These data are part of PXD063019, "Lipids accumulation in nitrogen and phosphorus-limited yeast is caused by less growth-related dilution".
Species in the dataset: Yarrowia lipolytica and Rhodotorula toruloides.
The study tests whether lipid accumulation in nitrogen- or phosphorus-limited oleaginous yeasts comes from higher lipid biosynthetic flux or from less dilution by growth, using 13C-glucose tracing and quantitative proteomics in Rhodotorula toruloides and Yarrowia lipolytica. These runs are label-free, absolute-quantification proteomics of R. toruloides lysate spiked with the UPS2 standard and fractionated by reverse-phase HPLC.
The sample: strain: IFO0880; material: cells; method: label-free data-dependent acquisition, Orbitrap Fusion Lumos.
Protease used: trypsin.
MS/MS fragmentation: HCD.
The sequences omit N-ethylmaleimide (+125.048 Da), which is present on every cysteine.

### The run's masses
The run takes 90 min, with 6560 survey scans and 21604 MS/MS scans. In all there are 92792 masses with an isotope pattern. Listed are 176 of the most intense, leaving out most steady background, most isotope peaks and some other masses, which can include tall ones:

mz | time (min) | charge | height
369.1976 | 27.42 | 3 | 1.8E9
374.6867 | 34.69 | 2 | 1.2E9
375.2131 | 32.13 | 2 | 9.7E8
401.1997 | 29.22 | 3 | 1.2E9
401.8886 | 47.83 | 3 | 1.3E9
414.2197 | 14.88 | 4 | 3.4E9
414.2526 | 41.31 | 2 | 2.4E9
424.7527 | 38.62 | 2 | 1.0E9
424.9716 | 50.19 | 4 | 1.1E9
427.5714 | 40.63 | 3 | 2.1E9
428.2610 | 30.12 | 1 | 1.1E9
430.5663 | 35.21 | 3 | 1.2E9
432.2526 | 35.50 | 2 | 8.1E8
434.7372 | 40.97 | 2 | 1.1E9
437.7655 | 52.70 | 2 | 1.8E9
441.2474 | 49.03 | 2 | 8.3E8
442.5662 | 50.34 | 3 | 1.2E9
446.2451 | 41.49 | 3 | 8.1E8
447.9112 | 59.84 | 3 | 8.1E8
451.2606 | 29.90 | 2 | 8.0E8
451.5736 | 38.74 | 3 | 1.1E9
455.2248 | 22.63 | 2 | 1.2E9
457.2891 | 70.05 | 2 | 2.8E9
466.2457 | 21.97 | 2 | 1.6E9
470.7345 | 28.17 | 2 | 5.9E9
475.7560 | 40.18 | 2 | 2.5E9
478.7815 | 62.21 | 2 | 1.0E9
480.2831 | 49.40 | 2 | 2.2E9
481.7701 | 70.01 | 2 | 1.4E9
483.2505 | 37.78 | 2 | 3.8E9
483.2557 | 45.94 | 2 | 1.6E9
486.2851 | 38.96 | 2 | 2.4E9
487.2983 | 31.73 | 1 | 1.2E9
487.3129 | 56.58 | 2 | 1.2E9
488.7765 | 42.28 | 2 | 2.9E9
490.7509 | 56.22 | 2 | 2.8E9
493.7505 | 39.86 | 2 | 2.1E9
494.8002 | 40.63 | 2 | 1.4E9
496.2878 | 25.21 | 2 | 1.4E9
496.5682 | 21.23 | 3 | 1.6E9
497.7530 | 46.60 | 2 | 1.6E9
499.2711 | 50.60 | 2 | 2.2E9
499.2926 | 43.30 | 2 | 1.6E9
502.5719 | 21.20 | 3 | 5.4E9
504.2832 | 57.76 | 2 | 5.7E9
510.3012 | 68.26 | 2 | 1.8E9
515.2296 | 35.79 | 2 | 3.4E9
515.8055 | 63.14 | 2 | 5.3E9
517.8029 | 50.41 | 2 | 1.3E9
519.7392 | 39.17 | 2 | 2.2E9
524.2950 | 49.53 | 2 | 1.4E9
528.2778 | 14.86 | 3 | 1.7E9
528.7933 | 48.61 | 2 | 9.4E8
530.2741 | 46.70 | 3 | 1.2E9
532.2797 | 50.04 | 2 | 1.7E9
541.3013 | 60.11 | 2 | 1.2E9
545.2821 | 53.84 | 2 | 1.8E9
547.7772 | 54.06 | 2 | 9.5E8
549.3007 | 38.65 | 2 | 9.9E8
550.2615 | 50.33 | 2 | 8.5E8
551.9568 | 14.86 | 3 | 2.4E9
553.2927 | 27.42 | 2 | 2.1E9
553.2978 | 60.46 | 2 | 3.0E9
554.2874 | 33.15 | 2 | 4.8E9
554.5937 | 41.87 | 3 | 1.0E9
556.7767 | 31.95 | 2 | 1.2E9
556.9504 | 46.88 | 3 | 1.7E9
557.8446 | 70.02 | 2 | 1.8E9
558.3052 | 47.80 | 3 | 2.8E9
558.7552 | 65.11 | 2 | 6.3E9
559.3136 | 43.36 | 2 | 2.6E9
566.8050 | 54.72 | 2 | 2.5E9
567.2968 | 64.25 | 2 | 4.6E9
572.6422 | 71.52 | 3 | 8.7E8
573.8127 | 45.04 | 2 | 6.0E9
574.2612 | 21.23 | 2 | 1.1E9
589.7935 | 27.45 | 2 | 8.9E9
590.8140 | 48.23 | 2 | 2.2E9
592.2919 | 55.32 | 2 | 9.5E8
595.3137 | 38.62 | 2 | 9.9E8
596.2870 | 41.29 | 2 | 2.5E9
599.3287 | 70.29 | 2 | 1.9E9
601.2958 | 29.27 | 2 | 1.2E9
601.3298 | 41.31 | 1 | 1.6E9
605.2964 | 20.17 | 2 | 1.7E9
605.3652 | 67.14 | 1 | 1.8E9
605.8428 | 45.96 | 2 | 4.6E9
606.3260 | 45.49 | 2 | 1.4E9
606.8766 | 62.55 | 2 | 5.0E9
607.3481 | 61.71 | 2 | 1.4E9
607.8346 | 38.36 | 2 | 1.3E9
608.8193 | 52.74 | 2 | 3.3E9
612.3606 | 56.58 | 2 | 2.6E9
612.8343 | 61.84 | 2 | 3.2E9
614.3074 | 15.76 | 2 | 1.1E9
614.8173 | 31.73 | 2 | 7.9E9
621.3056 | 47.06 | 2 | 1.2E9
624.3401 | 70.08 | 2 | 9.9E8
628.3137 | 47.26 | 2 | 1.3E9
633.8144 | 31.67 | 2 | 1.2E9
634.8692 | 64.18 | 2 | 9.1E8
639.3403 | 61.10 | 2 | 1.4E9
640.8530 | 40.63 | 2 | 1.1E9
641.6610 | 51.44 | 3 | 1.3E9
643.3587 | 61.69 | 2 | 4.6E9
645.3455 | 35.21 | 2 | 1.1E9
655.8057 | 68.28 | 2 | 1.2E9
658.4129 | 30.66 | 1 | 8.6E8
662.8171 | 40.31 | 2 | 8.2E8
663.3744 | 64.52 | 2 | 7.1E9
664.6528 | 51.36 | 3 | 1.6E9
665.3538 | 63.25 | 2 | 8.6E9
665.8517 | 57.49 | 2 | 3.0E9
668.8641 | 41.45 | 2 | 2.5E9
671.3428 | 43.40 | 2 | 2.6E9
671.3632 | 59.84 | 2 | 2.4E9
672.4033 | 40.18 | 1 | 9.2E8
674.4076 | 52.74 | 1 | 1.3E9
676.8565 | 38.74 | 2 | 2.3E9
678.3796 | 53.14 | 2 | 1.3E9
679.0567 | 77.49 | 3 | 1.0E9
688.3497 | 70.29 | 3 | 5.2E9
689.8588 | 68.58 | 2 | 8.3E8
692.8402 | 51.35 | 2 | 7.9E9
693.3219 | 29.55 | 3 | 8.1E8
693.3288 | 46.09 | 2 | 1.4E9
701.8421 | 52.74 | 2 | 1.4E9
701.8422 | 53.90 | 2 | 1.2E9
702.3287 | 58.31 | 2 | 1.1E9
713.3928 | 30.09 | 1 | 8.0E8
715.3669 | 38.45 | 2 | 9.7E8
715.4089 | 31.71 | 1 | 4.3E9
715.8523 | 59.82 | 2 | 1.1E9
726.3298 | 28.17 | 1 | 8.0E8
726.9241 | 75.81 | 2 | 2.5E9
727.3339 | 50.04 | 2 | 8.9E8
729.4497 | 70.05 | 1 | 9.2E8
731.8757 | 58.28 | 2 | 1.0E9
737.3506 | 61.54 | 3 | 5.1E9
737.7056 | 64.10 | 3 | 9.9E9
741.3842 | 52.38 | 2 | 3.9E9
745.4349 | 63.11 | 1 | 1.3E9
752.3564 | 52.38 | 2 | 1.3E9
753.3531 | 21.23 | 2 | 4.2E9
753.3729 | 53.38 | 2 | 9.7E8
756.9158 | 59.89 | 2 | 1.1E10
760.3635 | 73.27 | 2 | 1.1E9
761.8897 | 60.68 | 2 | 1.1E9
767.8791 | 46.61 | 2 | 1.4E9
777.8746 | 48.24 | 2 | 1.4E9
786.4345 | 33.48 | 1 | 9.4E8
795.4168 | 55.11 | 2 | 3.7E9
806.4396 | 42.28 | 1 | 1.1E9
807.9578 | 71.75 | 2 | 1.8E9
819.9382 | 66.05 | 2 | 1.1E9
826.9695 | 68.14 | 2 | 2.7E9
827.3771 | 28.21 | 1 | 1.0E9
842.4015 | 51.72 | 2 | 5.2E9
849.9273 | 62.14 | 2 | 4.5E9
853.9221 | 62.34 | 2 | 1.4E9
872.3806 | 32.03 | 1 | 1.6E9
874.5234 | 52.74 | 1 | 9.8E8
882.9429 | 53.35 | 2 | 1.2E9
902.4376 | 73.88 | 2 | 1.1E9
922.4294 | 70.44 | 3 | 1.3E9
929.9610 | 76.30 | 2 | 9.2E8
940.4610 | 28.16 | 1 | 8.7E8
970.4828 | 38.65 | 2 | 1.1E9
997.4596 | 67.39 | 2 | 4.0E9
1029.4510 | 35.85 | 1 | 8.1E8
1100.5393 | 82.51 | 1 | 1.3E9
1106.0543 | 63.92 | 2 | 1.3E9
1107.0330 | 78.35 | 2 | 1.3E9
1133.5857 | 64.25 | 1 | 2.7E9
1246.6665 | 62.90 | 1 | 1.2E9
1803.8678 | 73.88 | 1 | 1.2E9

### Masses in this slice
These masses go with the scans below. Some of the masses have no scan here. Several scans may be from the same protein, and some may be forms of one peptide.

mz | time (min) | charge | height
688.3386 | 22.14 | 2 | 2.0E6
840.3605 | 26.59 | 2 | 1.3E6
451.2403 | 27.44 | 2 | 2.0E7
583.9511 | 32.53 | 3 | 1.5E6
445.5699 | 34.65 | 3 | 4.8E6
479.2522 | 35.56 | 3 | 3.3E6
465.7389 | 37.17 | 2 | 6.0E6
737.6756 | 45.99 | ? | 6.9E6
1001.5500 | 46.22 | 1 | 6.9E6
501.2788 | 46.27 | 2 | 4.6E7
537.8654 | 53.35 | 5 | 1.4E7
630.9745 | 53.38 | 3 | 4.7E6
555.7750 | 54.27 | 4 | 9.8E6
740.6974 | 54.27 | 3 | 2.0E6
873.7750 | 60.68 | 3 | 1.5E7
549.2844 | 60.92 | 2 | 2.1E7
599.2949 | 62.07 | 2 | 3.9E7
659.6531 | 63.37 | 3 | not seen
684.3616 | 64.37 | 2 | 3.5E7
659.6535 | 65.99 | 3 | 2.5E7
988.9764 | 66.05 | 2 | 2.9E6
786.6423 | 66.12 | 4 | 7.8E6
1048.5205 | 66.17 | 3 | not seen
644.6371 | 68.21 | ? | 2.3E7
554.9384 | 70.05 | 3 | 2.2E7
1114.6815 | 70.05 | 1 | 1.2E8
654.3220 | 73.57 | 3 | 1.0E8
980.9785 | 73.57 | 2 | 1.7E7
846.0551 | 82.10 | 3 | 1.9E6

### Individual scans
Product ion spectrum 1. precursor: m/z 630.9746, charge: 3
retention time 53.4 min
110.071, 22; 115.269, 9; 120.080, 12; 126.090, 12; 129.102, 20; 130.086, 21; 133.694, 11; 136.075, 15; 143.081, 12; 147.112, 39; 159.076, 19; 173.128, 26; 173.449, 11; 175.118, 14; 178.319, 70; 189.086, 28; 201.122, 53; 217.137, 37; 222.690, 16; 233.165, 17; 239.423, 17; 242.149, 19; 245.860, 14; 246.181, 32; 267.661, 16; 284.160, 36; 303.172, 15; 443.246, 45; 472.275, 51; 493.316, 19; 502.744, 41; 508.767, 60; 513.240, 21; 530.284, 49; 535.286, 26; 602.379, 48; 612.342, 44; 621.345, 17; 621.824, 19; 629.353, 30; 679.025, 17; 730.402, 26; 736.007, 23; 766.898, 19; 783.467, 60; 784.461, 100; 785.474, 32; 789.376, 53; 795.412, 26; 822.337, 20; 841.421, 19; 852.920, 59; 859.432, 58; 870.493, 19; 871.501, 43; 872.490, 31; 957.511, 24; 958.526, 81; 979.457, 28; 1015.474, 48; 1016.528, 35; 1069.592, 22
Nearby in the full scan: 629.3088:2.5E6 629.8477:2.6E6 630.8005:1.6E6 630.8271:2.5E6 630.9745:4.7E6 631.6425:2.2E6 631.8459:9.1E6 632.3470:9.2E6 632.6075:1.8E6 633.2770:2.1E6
Annotated peaks: y15^2+ (852.920); y7 (859.432); y4 (530.284); y5 (629.353); y9^2+ (535.286); y14^2+ (795.412); y6 (730.402); imm H (110.071); y9 (1069.592); b8 (822.337); a2 (159.076); y13^2+ (766.898); y7-H2O (841.421); y1 (175.118); imm F (120.080)
Candidate peptides:
1. GEDGPTHQPIETVAHFR, probability 0.99

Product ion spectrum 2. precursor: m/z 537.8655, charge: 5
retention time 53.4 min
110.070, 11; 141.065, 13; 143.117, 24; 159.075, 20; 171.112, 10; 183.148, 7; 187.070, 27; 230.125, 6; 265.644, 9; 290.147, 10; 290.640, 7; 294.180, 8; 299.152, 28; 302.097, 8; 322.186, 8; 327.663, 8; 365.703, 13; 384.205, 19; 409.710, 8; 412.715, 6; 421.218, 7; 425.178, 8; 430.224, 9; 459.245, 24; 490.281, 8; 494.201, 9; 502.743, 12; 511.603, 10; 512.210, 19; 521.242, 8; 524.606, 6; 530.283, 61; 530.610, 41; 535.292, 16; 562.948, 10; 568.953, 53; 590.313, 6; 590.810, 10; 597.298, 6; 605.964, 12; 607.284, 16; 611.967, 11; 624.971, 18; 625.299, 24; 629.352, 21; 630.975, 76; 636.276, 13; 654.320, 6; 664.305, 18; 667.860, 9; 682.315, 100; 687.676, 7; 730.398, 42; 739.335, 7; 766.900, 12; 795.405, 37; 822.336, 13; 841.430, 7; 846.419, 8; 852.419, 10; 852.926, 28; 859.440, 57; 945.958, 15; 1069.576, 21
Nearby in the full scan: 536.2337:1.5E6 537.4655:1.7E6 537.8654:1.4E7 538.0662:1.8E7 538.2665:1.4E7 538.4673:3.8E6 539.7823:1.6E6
Relative to scan 1, this peptide measures about 794.39 Da heavier. The two peak together, so the shorter may have broken off the longer in the ion source. The peaks in common include that scan's y4, y5, y6, y7, y9, y9^2+, y13^2+ and y15^2+.
Annotated peaks: b7 (682.315); y17^3+ (630.975); y4 (530.283); y7 (859.440); y15^3+ (568.953); y6 (730.398); y14^3+ (530.610); b8 (795.405); y15^2+ (852.926); GE internal (187.070); y3 (459.245); IG-CO internal (143.117); b6 (625.299); y5 (629.352); y9 (1069.576); GE-CO internal (159.075); b5 (512.210); b7-H2O (664.305); b6-H2O (607.284); y9^2+ (535.292); y17^2+ (945.958); y6^2+ (365.703); y13^2+ (766.900); imm H (110.070); y16^3+ (611.967); y13^3+ (511.603); b9 (852.419); IG internal (171.112); y10-NH3^2+ (590.810); y7^2+ (430.224); y4^2+ (265.644); b5-H2O (494.201); b4 (425.178); GED internal (302.097); y2 (322.186); y19^3+ (687.676); y7-H2O^2+ (421.218); y7-H2O (841.430); a6 (597.298); a7 (654.320); y3^2+ (230.125); y10-H2O^2+ (590.313)
Candidate peptides:
1. ATHDSIGLGEDGPTHQPIETVAHFR, probability 0.99

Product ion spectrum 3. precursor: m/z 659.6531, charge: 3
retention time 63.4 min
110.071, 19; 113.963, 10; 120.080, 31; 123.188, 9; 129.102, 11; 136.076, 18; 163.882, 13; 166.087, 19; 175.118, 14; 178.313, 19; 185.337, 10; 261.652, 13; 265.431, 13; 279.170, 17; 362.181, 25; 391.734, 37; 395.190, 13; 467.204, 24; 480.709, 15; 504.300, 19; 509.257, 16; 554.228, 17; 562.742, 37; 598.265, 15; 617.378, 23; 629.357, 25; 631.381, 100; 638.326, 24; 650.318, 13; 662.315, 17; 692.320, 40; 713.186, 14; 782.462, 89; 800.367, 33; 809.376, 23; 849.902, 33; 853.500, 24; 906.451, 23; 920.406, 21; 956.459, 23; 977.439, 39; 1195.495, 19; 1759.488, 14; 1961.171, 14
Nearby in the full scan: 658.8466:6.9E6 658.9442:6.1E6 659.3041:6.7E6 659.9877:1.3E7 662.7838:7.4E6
Annotated peaks: y7 (782.462); b8 (692.320); b11 (977.439); y7^2+ (391.734); b12^2+ (562.742); b18^2+ (849.902); b17^2+ (800.367); imm F (120.080); b5 (467.204); y8 (853.500); p-CH4SO^3+ (638.326); PVAHVL internal (617.378); b19^2+ (906.451); b10 (920.406); PVAHV internal (504.300); y1 (166.087); b13 (1195.495); imm H (110.071); y2 (279.170); b12-NH3^2+ (554.228); b13^2+ (598.265); b11-NH3^2+ (480.709); b9^2+ (395.190)
Candidate peptides:
1. ANSGHPGAPMGM[Oxidation]APVAHVLF, probability 0.95

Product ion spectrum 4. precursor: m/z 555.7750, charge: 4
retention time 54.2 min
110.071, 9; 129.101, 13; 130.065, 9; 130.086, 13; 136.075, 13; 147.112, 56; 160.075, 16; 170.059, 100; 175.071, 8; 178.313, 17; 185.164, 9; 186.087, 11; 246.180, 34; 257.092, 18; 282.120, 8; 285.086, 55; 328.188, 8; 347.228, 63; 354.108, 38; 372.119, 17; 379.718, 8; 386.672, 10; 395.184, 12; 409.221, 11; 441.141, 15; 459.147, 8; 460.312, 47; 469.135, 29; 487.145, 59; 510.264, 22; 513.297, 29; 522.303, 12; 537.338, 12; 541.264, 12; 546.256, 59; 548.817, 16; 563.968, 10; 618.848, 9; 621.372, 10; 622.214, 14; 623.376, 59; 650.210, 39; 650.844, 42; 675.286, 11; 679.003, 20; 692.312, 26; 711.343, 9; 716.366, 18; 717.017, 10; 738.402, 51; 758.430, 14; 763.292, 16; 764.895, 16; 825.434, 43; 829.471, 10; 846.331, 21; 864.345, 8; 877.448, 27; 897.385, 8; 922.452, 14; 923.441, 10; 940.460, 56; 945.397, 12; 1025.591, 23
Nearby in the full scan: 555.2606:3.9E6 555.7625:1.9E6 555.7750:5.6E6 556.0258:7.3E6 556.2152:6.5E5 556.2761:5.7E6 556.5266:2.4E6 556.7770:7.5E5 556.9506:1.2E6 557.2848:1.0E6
Against scan 3, the neutral mass is about 243.13 Da heavier. Shared peaks include scan 3's b8 and b9^2+. Shifted by that mass, divided by the ion's charge: scan 3's y1 to 409.221 (y3 here), y2 to 522.303 (y4 here), y7 to 1025.591 (y9 here), y7^2+ to 513.297 (y9^2+ here).
Annotated peaks: y12^2+ (650.844); y9^2+ (513.297); y17^2+ (877.448); b8 (692.312); y9 (1025.591); y14^3+ (510.264); y20^3+ (679.003); y13^2+ (716.366); y14^2+ (764.895); y10^2+ (548.817); y6 (758.430); y4 (522.303); b9^2+ (395.184); b8-NH3 (675.286); y3 (409.221); b2 (186.087); y5 (621.372); b9-NH3^2+ (386.672); y7 (829.471); y21^3+ (717.017); y12-CH4SO^2+ (618.848); imm H (110.071); SGH internal (282.120); y6^2+ (379.718)
Candidate peptides:
1. ANSGHPGAPMGM[Oxidation]APVAHVLFSR, probability 0.95

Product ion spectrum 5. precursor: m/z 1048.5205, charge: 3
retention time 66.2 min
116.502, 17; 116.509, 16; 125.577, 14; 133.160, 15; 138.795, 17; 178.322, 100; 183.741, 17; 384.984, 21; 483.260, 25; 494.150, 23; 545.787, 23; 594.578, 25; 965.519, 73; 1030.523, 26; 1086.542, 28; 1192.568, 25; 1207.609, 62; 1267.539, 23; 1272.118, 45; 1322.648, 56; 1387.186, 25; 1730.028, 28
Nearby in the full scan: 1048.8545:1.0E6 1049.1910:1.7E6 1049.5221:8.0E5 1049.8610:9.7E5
Annotated peaks: y9 (965.519); y22^2+ (1207.609); y24^2+ (1322.648); y23^2+ (1272.118); y20^2+ (1086.542); y25^2+ (1387.186); y9^2+ (483.260)
Candidate peptides:
1. VASLETELETYRPASTDSDIPSSTLAPHR, probability 0.60
2. something unlisted, probability 0.40

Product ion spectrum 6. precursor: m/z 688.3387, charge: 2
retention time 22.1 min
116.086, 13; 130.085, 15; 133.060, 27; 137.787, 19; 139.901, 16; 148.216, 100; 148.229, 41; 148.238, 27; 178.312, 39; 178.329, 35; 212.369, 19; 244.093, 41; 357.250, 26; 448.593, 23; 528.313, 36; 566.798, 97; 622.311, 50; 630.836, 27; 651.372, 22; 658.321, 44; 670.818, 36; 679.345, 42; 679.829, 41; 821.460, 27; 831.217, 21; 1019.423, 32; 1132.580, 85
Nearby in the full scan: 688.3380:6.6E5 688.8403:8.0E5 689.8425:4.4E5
Annotated peaks: y11^2+ (566.798); y11 (1132.580); y12-NH3^2+ (622.311); p-H2O^2+ (679.345); b2 (244.093); p-NH3^2+ (679.829); y5 (528.313); b10 (1019.423); y8 (821.460); y12^2+ (630.836); y3 (357.250); y1-NH3 (130.085)
Candidate peptides:
1. DQGTH[Oxidation]GVHGNPLK, probability 0.35
2. something unlisted, probability 0.65

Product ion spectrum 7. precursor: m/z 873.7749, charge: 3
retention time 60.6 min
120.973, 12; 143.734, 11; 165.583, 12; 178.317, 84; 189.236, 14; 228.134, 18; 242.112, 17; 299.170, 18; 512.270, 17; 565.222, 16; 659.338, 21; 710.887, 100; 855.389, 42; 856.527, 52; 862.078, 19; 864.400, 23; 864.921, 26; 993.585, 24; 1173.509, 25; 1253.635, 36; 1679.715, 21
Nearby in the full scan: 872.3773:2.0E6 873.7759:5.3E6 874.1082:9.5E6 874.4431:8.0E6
Annotated peaks: b12 (1253.635); b2 (228.134); b3 (299.170)
Candidate peptides:
1. LNAANEAEAQQLIAQNSELVGHGNK, probability 0.60
2. something unlisted, probability 0.40

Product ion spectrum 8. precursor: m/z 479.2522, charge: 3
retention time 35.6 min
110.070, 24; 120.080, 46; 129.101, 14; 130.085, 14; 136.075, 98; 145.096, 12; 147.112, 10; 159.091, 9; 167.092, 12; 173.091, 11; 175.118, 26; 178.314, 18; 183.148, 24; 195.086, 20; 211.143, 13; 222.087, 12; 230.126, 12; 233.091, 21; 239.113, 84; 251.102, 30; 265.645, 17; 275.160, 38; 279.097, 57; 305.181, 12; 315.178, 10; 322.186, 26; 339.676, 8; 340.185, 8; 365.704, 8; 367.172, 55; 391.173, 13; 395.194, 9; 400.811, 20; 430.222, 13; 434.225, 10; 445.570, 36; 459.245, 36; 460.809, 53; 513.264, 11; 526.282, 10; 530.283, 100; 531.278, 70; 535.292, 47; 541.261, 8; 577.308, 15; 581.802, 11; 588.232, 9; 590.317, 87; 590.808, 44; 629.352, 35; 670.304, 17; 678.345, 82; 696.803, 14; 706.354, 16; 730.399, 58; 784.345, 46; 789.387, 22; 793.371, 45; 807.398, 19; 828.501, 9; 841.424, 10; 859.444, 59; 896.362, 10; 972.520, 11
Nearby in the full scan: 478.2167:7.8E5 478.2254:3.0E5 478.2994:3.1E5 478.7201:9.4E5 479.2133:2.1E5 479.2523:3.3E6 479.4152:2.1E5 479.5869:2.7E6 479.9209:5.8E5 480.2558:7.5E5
Against scan 1, the neutral mass is about 455.17 Da lighter. Recurring here: that scan's y1, y4, y5, y6, y7 and y9^2+. Shifted by that mass: scan 1's b8 to 367.172 (b3 here).
Annotated peaks: y4 (530.283); y10-H2O^2+ (590.317); b2 (239.113); y7 (859.444); y6 (730.399); b3 (367.172); y9^2+ (535.292); imm F (120.080); y10-NH3^2+ (590.808); y11^3+ (445.570); y3 (459.245); y5 (629.352); y1 (175.118); y2 (322.186); imm H (110.070); PI-CO internal (183.148); b7-H2O (789.387); b7 (807.398); y4^2+ (265.645); b6 (706.354); b5 (577.308); PI internal (211.143); y7^2+ (430.222); y3^2+ (230.126); y8 (972.520); y7-H2O (841.424); y5^2+ (315.178); y9-H2O^2+ (526.282); b7-H2O^2+ (395.194); y6^2+ (365.704); PIE internal (340.185)
Candidate peptides:
1. THQPIETVAHFR, probability 0.99

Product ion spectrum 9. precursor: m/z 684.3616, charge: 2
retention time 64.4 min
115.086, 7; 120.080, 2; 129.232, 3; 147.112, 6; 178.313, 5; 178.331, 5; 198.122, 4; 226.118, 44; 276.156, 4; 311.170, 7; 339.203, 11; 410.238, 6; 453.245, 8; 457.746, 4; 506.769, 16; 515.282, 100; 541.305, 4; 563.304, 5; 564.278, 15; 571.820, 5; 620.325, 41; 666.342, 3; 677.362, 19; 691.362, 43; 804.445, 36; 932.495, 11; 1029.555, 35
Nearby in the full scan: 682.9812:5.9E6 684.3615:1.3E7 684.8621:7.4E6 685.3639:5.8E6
Annotated peaks: y10^2+ (515.282); PQ internal (226.118); y7 (691.362); y6 (620.325); y8 (804.445); y10 (1029.555); b6 (677.362); y10-NH3^2+ (506.769); b5 (564.278); LPQ internal (339.203); NLPQ internal (453.245); a3 (311.170); PQLA internal (410.238); y1 (147.112); y11^2+ (571.820); y5 (563.304); y2 (276.156); y9-H2O^2+ (457.746); PQ-CO internal (198.122)
Candidate peptides:
1. [Gln->pyro-Glu]-QNLPQLAGSSIEK, probability 0.99

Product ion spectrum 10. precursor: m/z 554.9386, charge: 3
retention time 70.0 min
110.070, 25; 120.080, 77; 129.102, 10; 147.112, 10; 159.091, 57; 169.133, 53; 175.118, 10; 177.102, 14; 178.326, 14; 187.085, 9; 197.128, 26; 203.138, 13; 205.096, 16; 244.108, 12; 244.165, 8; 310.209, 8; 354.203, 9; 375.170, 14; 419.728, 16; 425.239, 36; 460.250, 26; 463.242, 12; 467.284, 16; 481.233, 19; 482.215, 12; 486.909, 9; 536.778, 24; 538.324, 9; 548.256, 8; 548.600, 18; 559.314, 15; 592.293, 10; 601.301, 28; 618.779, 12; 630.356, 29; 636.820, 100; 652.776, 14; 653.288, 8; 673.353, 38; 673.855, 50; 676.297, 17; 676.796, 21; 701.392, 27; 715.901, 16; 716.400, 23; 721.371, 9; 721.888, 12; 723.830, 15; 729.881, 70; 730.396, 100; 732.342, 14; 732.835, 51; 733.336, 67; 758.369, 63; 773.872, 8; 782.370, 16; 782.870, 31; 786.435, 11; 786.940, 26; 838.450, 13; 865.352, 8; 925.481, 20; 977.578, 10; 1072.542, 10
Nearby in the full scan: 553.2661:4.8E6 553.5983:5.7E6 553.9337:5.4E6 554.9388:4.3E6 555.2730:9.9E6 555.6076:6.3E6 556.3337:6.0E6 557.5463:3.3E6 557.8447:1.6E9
Annotated peaks: y12^2+ (636.820); imm F (120.080); y14^2+ (758.369); imm W (159.091); y6 (630.356); y11^2+ (601.301); y7 (701.392); y4 (460.250); imm H (110.070); y10^2+ (536.778); y9 (925.481); b2 (205.096); y8^2+ (419.728); y5 (559.314); a2 (177.102); y8 (838.450); y9^2+ (463.242); y10 (1072.542); y1 (175.118); y11-H2O^2+ (592.293); y13^3+ (486.909); b2-H2O (187.085)
Candidate peptides:
1. FGWAEFSHAAVGIDR, probability 0.99

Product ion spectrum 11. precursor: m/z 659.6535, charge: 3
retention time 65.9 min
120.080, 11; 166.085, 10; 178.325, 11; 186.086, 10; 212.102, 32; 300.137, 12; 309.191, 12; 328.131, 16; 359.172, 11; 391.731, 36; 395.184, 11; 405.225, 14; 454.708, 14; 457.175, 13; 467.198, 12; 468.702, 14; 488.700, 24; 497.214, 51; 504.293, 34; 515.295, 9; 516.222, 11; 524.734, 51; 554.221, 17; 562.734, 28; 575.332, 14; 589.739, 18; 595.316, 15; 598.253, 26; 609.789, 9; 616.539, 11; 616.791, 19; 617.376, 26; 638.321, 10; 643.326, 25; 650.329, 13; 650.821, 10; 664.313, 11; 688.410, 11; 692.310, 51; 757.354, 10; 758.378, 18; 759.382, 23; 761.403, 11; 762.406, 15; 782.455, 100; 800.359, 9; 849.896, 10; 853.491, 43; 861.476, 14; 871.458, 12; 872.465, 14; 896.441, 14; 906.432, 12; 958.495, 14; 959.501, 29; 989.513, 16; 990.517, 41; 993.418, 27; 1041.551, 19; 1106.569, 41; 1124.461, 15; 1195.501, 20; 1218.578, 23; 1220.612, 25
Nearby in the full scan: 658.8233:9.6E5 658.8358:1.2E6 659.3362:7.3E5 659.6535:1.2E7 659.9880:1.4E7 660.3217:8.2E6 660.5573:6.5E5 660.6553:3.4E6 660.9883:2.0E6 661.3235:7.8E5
The same precursor as scan 3, but 3 min later. A modification may sit on another residue here, which would move the fragments between the two sites. Recurring here: scan 3's b13^2+, b17^2+, b18^2+, b19^2+, y1, y7, y7^2+ and y8.
Annotated peaks: y7 (782.455); b11^2+ (497.214); b8 (692.310); y8 (853.491); y7^2+ (391.731); PVAHV internal (504.293); b12^2+ (562.734); b11 (993.418); b13^2+ (598.253); PVAHVL internal (617.376); y12^2+ (643.326); b11-NH3^2+ (488.700); b13 (1195.501); y10 (1041.551); b13-NH3^2+ (589.739); b12-NH3^2+ (554.221); b12 (1124.461); PVAH internal (405.225); b10^2+ (468.702); y18^2+ (896.441); MAP internal (300.137); b19^2+ (906.432); b5 (467.198); b9^2+ (395.184); a8 (664.313); imm F (120.080); b2 (186.086); b18^2+ (849.896); p-CH4SO^3+ (638.321); y1 (166.085); b17^2+ (800.359); y4 (515.295)
Candidate peptides:
1. ANSGHPGAPM[Oxidation]GMAPVAHVLF, probability 0.98

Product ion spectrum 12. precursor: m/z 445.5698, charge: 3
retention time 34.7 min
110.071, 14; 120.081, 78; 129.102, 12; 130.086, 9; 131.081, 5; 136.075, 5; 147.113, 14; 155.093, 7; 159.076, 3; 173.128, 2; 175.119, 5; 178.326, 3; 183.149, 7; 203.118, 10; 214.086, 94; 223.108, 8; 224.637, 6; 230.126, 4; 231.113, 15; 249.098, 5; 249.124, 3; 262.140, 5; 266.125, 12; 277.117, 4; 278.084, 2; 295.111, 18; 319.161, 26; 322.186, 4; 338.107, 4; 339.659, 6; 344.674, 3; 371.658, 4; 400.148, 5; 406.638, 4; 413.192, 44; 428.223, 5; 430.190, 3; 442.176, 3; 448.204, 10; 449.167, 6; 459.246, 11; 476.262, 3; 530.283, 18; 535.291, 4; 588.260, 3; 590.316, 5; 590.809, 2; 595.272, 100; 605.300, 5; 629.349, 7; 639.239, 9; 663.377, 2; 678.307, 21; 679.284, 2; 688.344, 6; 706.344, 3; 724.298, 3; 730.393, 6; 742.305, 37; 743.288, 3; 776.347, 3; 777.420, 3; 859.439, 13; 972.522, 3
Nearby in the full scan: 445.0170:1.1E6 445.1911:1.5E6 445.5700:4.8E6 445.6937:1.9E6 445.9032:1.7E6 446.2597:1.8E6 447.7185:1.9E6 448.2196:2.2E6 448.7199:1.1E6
Compared with scan 8, this peptide measures about 101.05 Da lighter. The peaks in common include that scan's y3, y3^2+, y4, y5, y6, y7, y8 and y9^2+. Shifted by that mass: scan 8's b3 to 266.125 (b2 here), b5 to 476.262 (b4 here), b6 to 605.300 (b5 here), b7 to 706.344 (b6 here).
Annotated peaks: imm F (120.081); y4 (530.283); imm H (110.071); y7 (859.439); b2 (266.125); y3 (459.246); y5 (629.349); b6-H2O (688.344); y6 (730.393); y10-H2O^2+ (590.316); b2-NH3 (249.098); b5 (605.300); y1 (175.119); y9^2+ (535.291); y2 (322.186); y3^2+ (230.126); b6-H2O^2+ (344.674); b4 (476.262); b6 (706.344); y8 (972.522); y10-NH3^2+ (590.809)
Candidate peptides:
1. HQPIETVAHFR, probability 0.99

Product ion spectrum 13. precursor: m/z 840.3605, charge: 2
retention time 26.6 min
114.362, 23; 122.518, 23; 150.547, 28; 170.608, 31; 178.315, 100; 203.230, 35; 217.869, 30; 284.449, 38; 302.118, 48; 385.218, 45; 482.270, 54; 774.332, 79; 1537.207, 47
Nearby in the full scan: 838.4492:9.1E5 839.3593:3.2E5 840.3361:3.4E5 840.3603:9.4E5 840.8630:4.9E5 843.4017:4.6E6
Annotated peaks: y4 (482.270); b2 (302.118); y3 (385.218)
Candidate peptides:
1. [Acetyl]-MQSDM[Oxidation]QQQYPHTK, probability 0.90

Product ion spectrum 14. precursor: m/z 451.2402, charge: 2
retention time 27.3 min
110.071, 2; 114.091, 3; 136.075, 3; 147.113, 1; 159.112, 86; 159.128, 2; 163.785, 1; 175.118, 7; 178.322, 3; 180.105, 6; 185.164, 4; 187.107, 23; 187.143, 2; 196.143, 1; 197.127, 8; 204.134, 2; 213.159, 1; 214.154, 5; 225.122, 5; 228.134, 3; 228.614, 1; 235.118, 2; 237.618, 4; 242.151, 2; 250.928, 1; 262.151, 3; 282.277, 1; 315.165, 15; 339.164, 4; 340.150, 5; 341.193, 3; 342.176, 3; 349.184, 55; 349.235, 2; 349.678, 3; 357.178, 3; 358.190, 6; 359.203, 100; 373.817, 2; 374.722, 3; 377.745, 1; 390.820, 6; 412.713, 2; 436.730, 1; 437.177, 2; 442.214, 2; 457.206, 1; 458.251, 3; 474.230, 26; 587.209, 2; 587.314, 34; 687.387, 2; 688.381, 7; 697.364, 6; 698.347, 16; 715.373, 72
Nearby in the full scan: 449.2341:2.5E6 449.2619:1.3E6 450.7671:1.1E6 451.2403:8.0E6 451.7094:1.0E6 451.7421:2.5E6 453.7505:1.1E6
Annotated peaks: y3 (359.203); a2 (159.112); y6 (715.373); y6-H2O^2+ (349.184); y5 (587.314); y4 (474.230); b2 (187.107); y6-NH3 (698.347); b3 (315.165); y1 (175.118); y6-H2O (697.364); y6^2+ (358.190); QL-CO internal (214.154); y4^2+ (237.618); y2 (262.151); y3-NH3 (342.176); y6-NH3^2+ (349.678); QLD internal (357.178); y3-H2O (341.193); VQ internal (228.134); QL internal (242.151); y4-NH3 (457.206); y4-H2O^2+ (228.614)
Candidate peptides:
1. SVQLDPSR, probability 0.99

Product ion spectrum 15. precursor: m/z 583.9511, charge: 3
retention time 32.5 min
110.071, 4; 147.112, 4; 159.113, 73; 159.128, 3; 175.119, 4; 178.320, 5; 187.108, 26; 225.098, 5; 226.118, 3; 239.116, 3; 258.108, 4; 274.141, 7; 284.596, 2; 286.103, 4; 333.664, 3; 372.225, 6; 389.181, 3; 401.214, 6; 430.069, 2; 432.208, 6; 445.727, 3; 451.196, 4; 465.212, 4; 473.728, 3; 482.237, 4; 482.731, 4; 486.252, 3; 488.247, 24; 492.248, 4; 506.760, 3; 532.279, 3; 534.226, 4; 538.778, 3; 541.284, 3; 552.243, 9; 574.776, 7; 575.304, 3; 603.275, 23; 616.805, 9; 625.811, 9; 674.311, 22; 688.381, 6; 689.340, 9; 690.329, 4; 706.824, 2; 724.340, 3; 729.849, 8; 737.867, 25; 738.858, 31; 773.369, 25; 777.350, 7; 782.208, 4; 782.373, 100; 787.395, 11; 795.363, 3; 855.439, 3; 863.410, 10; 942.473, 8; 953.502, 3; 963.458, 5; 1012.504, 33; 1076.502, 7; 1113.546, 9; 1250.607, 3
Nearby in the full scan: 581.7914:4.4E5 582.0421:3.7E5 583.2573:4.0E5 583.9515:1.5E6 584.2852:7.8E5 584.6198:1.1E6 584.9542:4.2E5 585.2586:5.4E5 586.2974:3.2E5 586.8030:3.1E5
Annotated peaks: y14^2+ (782.373); a2 (159.113); y9 (1012.504); y13^2+ (738.858); b2 (187.108); y14-H2O^2+ (773.369); y4 (488.247); y5 (603.275); y6 (674.311); y7 (787.395); y10 (1113.546); y11-H2O^2+ (616.805); y11^2+ (625.811); y13-H2O^2+ (729.849); b3 (274.141); y3 (401.214); b9 (963.458); imm H (110.071); y1 (175.119); PEHT internal (465.212); SPEH internal (451.196); y12^2+ (690.329); y9^2+ (506.760); PQ internal (226.118); b10^2+ (538.778); y11 (1250.607); HT internal (239.116)
Candidate peptides:
1. SVSPEHTPQLADSPER, probability 0.99

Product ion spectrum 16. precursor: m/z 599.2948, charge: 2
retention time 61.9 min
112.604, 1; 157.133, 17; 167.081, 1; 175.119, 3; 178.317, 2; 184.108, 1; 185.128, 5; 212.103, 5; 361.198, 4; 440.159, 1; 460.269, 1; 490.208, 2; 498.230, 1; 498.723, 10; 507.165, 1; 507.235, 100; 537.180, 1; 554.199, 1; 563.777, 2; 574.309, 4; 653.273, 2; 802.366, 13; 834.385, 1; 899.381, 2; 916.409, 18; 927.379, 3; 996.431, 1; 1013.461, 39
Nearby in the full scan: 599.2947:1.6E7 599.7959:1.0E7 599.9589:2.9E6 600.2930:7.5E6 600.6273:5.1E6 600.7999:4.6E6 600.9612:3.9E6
Annotated peaks: y7^2+ (507.235); y7 (1013.461); y6 (916.409); a2 (157.133); y5 (802.366); y7-NH3^2+ (498.723); b2 (185.128); PN internal (212.103); y2 (361.198); y4 (574.309); y1 (175.119); y8^2+ (563.777); y6-NH3 (899.381); PNCNV internal (653.273); PN-CO internal (184.108); PNC internal (440.159); y3 (460.269); y7-NH3 (996.431); PNCN internal (554.199)
Candidate peptides:
1. ALPNCNVWR, probability 0.99

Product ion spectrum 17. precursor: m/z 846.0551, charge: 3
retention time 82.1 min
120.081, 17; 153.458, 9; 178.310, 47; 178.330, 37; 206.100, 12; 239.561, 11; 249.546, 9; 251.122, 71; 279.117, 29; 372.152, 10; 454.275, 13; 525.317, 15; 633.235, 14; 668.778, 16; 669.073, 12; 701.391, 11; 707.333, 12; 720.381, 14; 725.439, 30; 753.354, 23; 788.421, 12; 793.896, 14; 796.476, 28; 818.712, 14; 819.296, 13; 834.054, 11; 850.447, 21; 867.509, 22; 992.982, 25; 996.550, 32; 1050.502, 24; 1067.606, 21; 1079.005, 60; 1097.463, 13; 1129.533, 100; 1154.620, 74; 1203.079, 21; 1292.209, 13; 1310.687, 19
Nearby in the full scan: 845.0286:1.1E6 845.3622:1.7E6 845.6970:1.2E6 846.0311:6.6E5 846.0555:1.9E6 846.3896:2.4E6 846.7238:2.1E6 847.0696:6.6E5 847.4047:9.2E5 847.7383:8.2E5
Annotated peaks: y22^2+ (1129.533); y12 (1154.620); a2 (251.122); y21^2+ (1079.005); y10 (996.550); y7 (725.439); b2 (279.117); y8 (796.476); y19^2+ (992.982); y20^2+ (1050.502); y22^3+ (753.354); y9 (867.509); y23^2+ (1203.079); y17^2+ (850.447); imm F (120.081); y5 (525.317); y16^2+ (793.896); y15^2+ (720.381); b7-H2O (819.296); y4 (454.275)
Candidate peptides:
1. MFTGDGCLM[Oxidation]EGVSAEAASLAGHLK, probability 0.99

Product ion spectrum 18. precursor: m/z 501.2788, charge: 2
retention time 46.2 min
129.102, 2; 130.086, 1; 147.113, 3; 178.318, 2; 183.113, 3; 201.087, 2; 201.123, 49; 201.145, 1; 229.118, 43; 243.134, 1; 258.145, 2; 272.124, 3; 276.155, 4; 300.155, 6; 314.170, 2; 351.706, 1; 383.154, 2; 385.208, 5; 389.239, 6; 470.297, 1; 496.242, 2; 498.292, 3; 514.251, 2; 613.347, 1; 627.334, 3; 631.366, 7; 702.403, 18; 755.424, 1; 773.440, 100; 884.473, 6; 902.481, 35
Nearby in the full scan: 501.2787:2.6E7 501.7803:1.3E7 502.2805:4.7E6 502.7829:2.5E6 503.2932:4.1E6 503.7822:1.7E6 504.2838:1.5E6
Annotated peaks: y7 (773.440); a2 (201.123); b2 (229.118); y8 (902.481); y6 (702.403); y5 (631.366); y3 (389.239); y8-H2O (884.473); b3 (300.155); AAEL internal (385.208); y2 (276.155); EAA internal (272.124); y1 (147.113); EA internal (201.087); y2-H2O (258.145); y1-H2O (129.102); AEL internal (314.170); y1-NH3 (130.086); y6^2+ (351.706); y7-H2O (755.424); EL internal (243.134)
Candidate peptides:
1. VEAAELLEK, probability 0.99

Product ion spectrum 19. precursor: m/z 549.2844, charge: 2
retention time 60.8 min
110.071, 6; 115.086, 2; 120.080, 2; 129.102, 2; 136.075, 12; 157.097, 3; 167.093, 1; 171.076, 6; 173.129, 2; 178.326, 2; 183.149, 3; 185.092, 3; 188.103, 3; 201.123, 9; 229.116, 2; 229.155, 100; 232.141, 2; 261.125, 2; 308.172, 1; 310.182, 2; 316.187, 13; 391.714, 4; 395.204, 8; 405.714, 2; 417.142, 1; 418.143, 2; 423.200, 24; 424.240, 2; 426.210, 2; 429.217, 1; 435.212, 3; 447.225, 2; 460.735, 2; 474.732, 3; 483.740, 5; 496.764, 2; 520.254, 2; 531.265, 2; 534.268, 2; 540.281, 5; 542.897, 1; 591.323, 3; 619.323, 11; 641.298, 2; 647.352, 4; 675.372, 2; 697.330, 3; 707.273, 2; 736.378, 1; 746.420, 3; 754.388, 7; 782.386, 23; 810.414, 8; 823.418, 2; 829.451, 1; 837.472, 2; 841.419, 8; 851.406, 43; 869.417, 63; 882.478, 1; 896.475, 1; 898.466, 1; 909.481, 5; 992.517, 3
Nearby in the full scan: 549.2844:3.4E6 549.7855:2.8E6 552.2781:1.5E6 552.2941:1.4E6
Annotated peaks: y2 (229.155); b8 (869.417); b8-H2O (851.406); b4 (423.200); b7 (782.386); y3 (316.187); imm Y (136.075); b6 (619.323); a2 (201.123); a8 (841.419); a4 (395.204); a7 (754.388); imm H (110.071); p-H2O^2+ (540.281); b9^2+ (483.740); b8^2+ (435.212); a6 (591.323); SP internal (185.092); SP-CO internal (157.097); b9-H2O^2+ (474.732); b8-H2O^2+ (426.210); PVYS internal (447.225); b5 (520.254); b2 (229.116); y6 (675.372); LGH internal (308.172)
Candidate peptides:
1. DLGHPVYSPL, probability 0.99

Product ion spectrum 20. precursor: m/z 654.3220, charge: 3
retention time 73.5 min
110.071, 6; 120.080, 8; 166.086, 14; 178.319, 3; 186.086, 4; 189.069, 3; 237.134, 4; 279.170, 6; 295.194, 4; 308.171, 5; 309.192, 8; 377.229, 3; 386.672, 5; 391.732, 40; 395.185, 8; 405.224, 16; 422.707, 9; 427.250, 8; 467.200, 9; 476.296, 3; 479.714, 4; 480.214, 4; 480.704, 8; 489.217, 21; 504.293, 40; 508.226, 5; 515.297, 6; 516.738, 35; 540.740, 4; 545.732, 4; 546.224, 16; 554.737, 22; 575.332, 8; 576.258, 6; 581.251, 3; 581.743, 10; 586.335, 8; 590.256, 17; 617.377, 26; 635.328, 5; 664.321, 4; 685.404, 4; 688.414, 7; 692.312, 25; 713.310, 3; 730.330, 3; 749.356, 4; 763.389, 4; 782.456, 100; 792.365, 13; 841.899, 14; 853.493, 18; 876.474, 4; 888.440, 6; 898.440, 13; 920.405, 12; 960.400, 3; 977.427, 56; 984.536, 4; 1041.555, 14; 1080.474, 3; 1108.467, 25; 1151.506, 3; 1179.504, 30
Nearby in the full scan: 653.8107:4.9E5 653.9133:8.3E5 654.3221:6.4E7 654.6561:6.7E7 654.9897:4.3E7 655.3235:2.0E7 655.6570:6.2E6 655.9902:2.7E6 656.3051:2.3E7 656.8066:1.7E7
Relative to scan 3, this peptide measures about 15.99 Da lighter. Shared peaks include that scan's b9^2+, b10, b11, y1, y2, y7, y7^2+ and y8. Shifted by that mass, divided by the ion's charge: that scan's b12^2+ to 554.737, b13 to 1179.504, b13^2+ to 590.256, b17^2+ to 792.365, b18^2+ to 841.899.
Annotated peaks: y7 (782.456); b11 (977.427); PVAHV internal (504.293); y7^2+ (391.732); b13 (1179.504); PVAHVL internal (617.377); b8 (692.312); b12 (1108.467); b12^2+ (554.737); b11^2+ (489.217); y8 (853.493); b13^2+ (590.256); b12-NH3^2+ (546.224); PVAH internal (405.224); y10 (1041.555); y1 (166.086); b18^2+ (841.899); b17^2+ (792.365); b19^2+ (898.440); b10 (920.405); b13-NH3^2+ (581.743); b5 (467.200); b9^2+ (395.185); y8^2+ (427.250); b11-NH3^2+ (480.704); y5 (586.335); imm F (120.080); y4 (515.297); y2 (279.170); y18^2+ (888.440); imm H (110.071); VAH internal (308.171); b9-NH3^2+ (386.672); y12^2+ (635.328); b12-H2O^2+ (545.732); HV internal (237.134); y6 (685.404); y9 (984.536); b2 (186.086); a8 (664.321); b11-H2O^2+ (480.214); b13-H2O^2+ (581.251); b11-NH3 (960.400); a13 (1151.506); a12 (1080.474); MG internal (189.069)
Candidate peptides:
1. ANSGHPGAPMGMAPVAHVLF, probability 0.99

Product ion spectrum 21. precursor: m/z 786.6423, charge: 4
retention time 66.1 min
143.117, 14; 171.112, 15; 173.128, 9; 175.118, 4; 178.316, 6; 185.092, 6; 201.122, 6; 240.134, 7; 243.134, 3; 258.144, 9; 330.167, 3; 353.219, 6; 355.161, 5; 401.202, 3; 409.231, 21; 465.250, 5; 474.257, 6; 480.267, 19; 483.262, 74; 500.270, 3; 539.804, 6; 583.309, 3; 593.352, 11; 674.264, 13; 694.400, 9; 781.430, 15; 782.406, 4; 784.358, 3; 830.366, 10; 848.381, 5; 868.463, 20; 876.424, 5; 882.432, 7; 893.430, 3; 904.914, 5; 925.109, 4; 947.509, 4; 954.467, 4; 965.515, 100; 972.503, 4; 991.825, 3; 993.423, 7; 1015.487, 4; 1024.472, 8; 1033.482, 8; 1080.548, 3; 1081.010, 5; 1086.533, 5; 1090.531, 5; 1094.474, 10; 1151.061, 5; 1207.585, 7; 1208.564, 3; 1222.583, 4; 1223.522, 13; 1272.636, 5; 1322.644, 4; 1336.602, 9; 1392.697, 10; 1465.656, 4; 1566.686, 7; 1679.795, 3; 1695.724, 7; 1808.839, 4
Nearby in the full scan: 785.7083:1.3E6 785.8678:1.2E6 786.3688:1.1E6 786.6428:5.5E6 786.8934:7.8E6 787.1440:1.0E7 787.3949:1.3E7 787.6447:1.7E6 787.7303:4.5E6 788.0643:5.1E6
Annotated peaks: y9 (965.515); y9^2+ (483.262); y3 (409.231); y8 (868.463); y4 (480.267); b2 (171.112); y7 (781.430); a2 (143.117); y5 (593.352); b12 (1392.697); b3 (258.144); SL-CO internal (173.128); y6 (694.400); b19^2+ (1033.482); b19-H2O^2+ (1024.472); y22^2+ (1207.585); b3-H2O (240.134); y9-H2O^2+ (474.257); SL internal (201.122); b4-H2O (353.219); PS internal (185.092); y10^2+ (539.804); y21^2+ (1151.061); y20^2+ (1086.533); b20-H2O^2+ (1081.010); y17^2+ (876.424); y9-H2O (947.509); y1 (175.118); y18^2+ (954.467); y25^3+ (925.109); b9 (972.503); y24^2+ (1322.644); y28^3+ (1015.487); SLE internal (330.167); b6-H2O (583.309); b5 (500.270); y27^3+ (991.825); ASLE internal (401.202); LE internal (243.134)
Candidate peptides:
1. VASLETELETYRPASTDSDIPSSTLAPHR, probability 0.99

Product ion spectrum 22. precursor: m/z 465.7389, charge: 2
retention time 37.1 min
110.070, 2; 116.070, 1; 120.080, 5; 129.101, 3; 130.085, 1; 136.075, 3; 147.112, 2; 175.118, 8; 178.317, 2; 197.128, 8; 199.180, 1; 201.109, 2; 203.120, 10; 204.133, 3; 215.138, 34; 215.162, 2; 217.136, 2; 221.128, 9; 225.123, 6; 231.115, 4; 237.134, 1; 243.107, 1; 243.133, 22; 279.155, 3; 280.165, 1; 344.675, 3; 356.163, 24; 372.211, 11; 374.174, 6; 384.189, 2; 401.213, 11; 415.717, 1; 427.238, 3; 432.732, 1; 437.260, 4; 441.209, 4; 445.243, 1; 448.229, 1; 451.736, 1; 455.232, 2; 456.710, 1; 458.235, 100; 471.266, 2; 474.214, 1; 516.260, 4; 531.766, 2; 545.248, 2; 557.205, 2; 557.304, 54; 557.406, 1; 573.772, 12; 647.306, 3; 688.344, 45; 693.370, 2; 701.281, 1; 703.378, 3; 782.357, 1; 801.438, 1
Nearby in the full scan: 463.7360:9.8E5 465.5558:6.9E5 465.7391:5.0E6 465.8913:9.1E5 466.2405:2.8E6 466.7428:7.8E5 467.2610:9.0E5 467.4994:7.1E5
Annotated peaks: y4 (458.235); y5 (557.304); y6 (688.344); a2 (215.138); b3-H2O (356.163); b2 (243.133); y3 (401.213); MV-CO internal (203.120); y1 (175.118); b3 (374.174); b2-H2O (225.123); y4-NH3 (441.209); MV internal (231.115); y6^2+ (344.675); y5^2+ (279.155); y3-NH3 (384.189); b4-H2O (455.232)
Candidate peptides:
1. ELMVGPER, probability 0.99

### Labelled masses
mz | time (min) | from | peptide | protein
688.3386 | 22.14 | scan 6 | DQGTH[Oxidation]GVHGNPLK (only a guess) | Transketolase (A0A2T0A7S1), if the peptide is right
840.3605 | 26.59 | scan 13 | [Acetyl]-MQSDM[Oxidation]QQQYPHTK | CCCH zinc finger and SMR domain containing protein (A0A2T0AHS7)
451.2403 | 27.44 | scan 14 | SVQLDPSR | CCCH zinc finger and SMR domain containing protein (A0A2T0AHS7)
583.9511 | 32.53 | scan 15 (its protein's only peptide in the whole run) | SVSPEHTPQLADSPER | Uncharacterized protein (A0A0K3CEJ2) (rests on one peptide)
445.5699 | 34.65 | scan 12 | HQPIETVAHFR | Transketolase (A0A2T0A7S1)
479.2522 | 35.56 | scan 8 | THQPIETVAHFR | Transketolase (A0A2T0A7S1)
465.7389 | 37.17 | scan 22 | ELMVGPER | Uncharacterized protein (A0A0K3CFI2)
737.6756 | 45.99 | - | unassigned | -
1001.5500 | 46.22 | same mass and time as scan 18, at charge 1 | VEAAELLEK | Transketolase (A0A2T0A7S1)
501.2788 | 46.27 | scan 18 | VEAAELLEK | Transketolase (A0A2T0A7S1)
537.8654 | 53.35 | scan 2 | ATHDSIGLGEDGPTHQPIETVAHFR | Transketolase (A0A2T0A7S1)
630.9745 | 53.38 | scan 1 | GEDGPTHQPIETVAHFR | Transketolase (A0A2T0A7S1)
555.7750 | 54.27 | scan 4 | ANSGHPGAPMGM[Oxidation]APVAHVLFSR | Transketolase (A0A2T0A7S1)
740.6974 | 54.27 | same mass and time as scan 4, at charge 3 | ANSGHPGAPMGM[Oxidation]APVAHVLFSR | Transketolase (A0A2T0A7S1)
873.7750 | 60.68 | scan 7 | LNAANEAEAQQLIAQNSELVGHGNK (uncertain) | Uncharacterized protein (A0A0K3CFI2), if the peptide is right
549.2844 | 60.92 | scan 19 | DLGHPVYSPL | Transketolase (A0A2T0A7S1)
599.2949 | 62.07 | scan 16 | ALPNCNVWR | Transketolase (A0A2T0A7S1)
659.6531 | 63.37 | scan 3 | ANSGHPGAPMGM[Oxidation]APVAHVLF | Transketolase (A0A2T0A7S1)
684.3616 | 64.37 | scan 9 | [Gln->pyro-Glu]-QNLPQLAGSSIEK | Transketolase (A0A2T0A7S1)
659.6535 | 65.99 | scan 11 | ANSGHPGAPM[Oxidation]GMAPVAHVLF | Transketolase (A0A2T0A7S1)
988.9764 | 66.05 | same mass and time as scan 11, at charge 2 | ANSGHPGAPM[Oxidation]GMAPVAHVLF | Transketolase (A0A2T0A7S1)
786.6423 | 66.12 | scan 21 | VASLETELETYRPASTDSDIPSSTLAPHR | Uncharacterized protein (A0A0K3CFI2)
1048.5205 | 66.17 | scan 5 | VASLETELETYRPASTDSDIPSSTLAPHR (uncertain) | Uncharacterized protein (A0A0K3CFI2), if the peptide is right
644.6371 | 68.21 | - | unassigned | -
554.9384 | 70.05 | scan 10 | FGWAEFSHAAVGIDR | Transketolase (A0A2T0A7S1)
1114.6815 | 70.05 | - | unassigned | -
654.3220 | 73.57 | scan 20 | ANSGHPGAPMGMAPVAHVLF | Transketolase (A0A2T0A7S1)
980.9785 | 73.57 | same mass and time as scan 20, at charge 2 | ANSGHPGAPMGMAPVAHVLF | Transketolase (A0A2T0A7S1)
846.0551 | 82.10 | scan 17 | MFTGDGCLM[Oxidation]EGVSAEAASLAGHLK | Transketolase (A0A2T0A7S1)

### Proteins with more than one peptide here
- Scans 1, 2, 3, 4, 8, 9, 10, 11, 12, 16, 17, 18, 19 and 20: 12 peptides of Transketolase (AAT19DRAFT_15631, A0A2T0A7S1). These scans cover residues 27-48, 156-179, 470-503, 532-544, 573-581, 624-638 and 672-681 of its 687 residues. Scan 6 may belong here too.
- Scans 13 and 14: 2 peptides of CCCH zinc finger and SMR domain containing protein (AAT19DRAFT_8627, A0A2T0AHS7). These scans cover residues 1-13 and 703-710 of its 977 residues.
- Scans 21 and 22: 2 peptides of Uncharacterized protein (FGENESH: predicted gene_6.506, A0A0K3CFI2). These scans cover residues 326-333 and 594-622 of its 729 residues. Scans 5 and 7 may belong here too.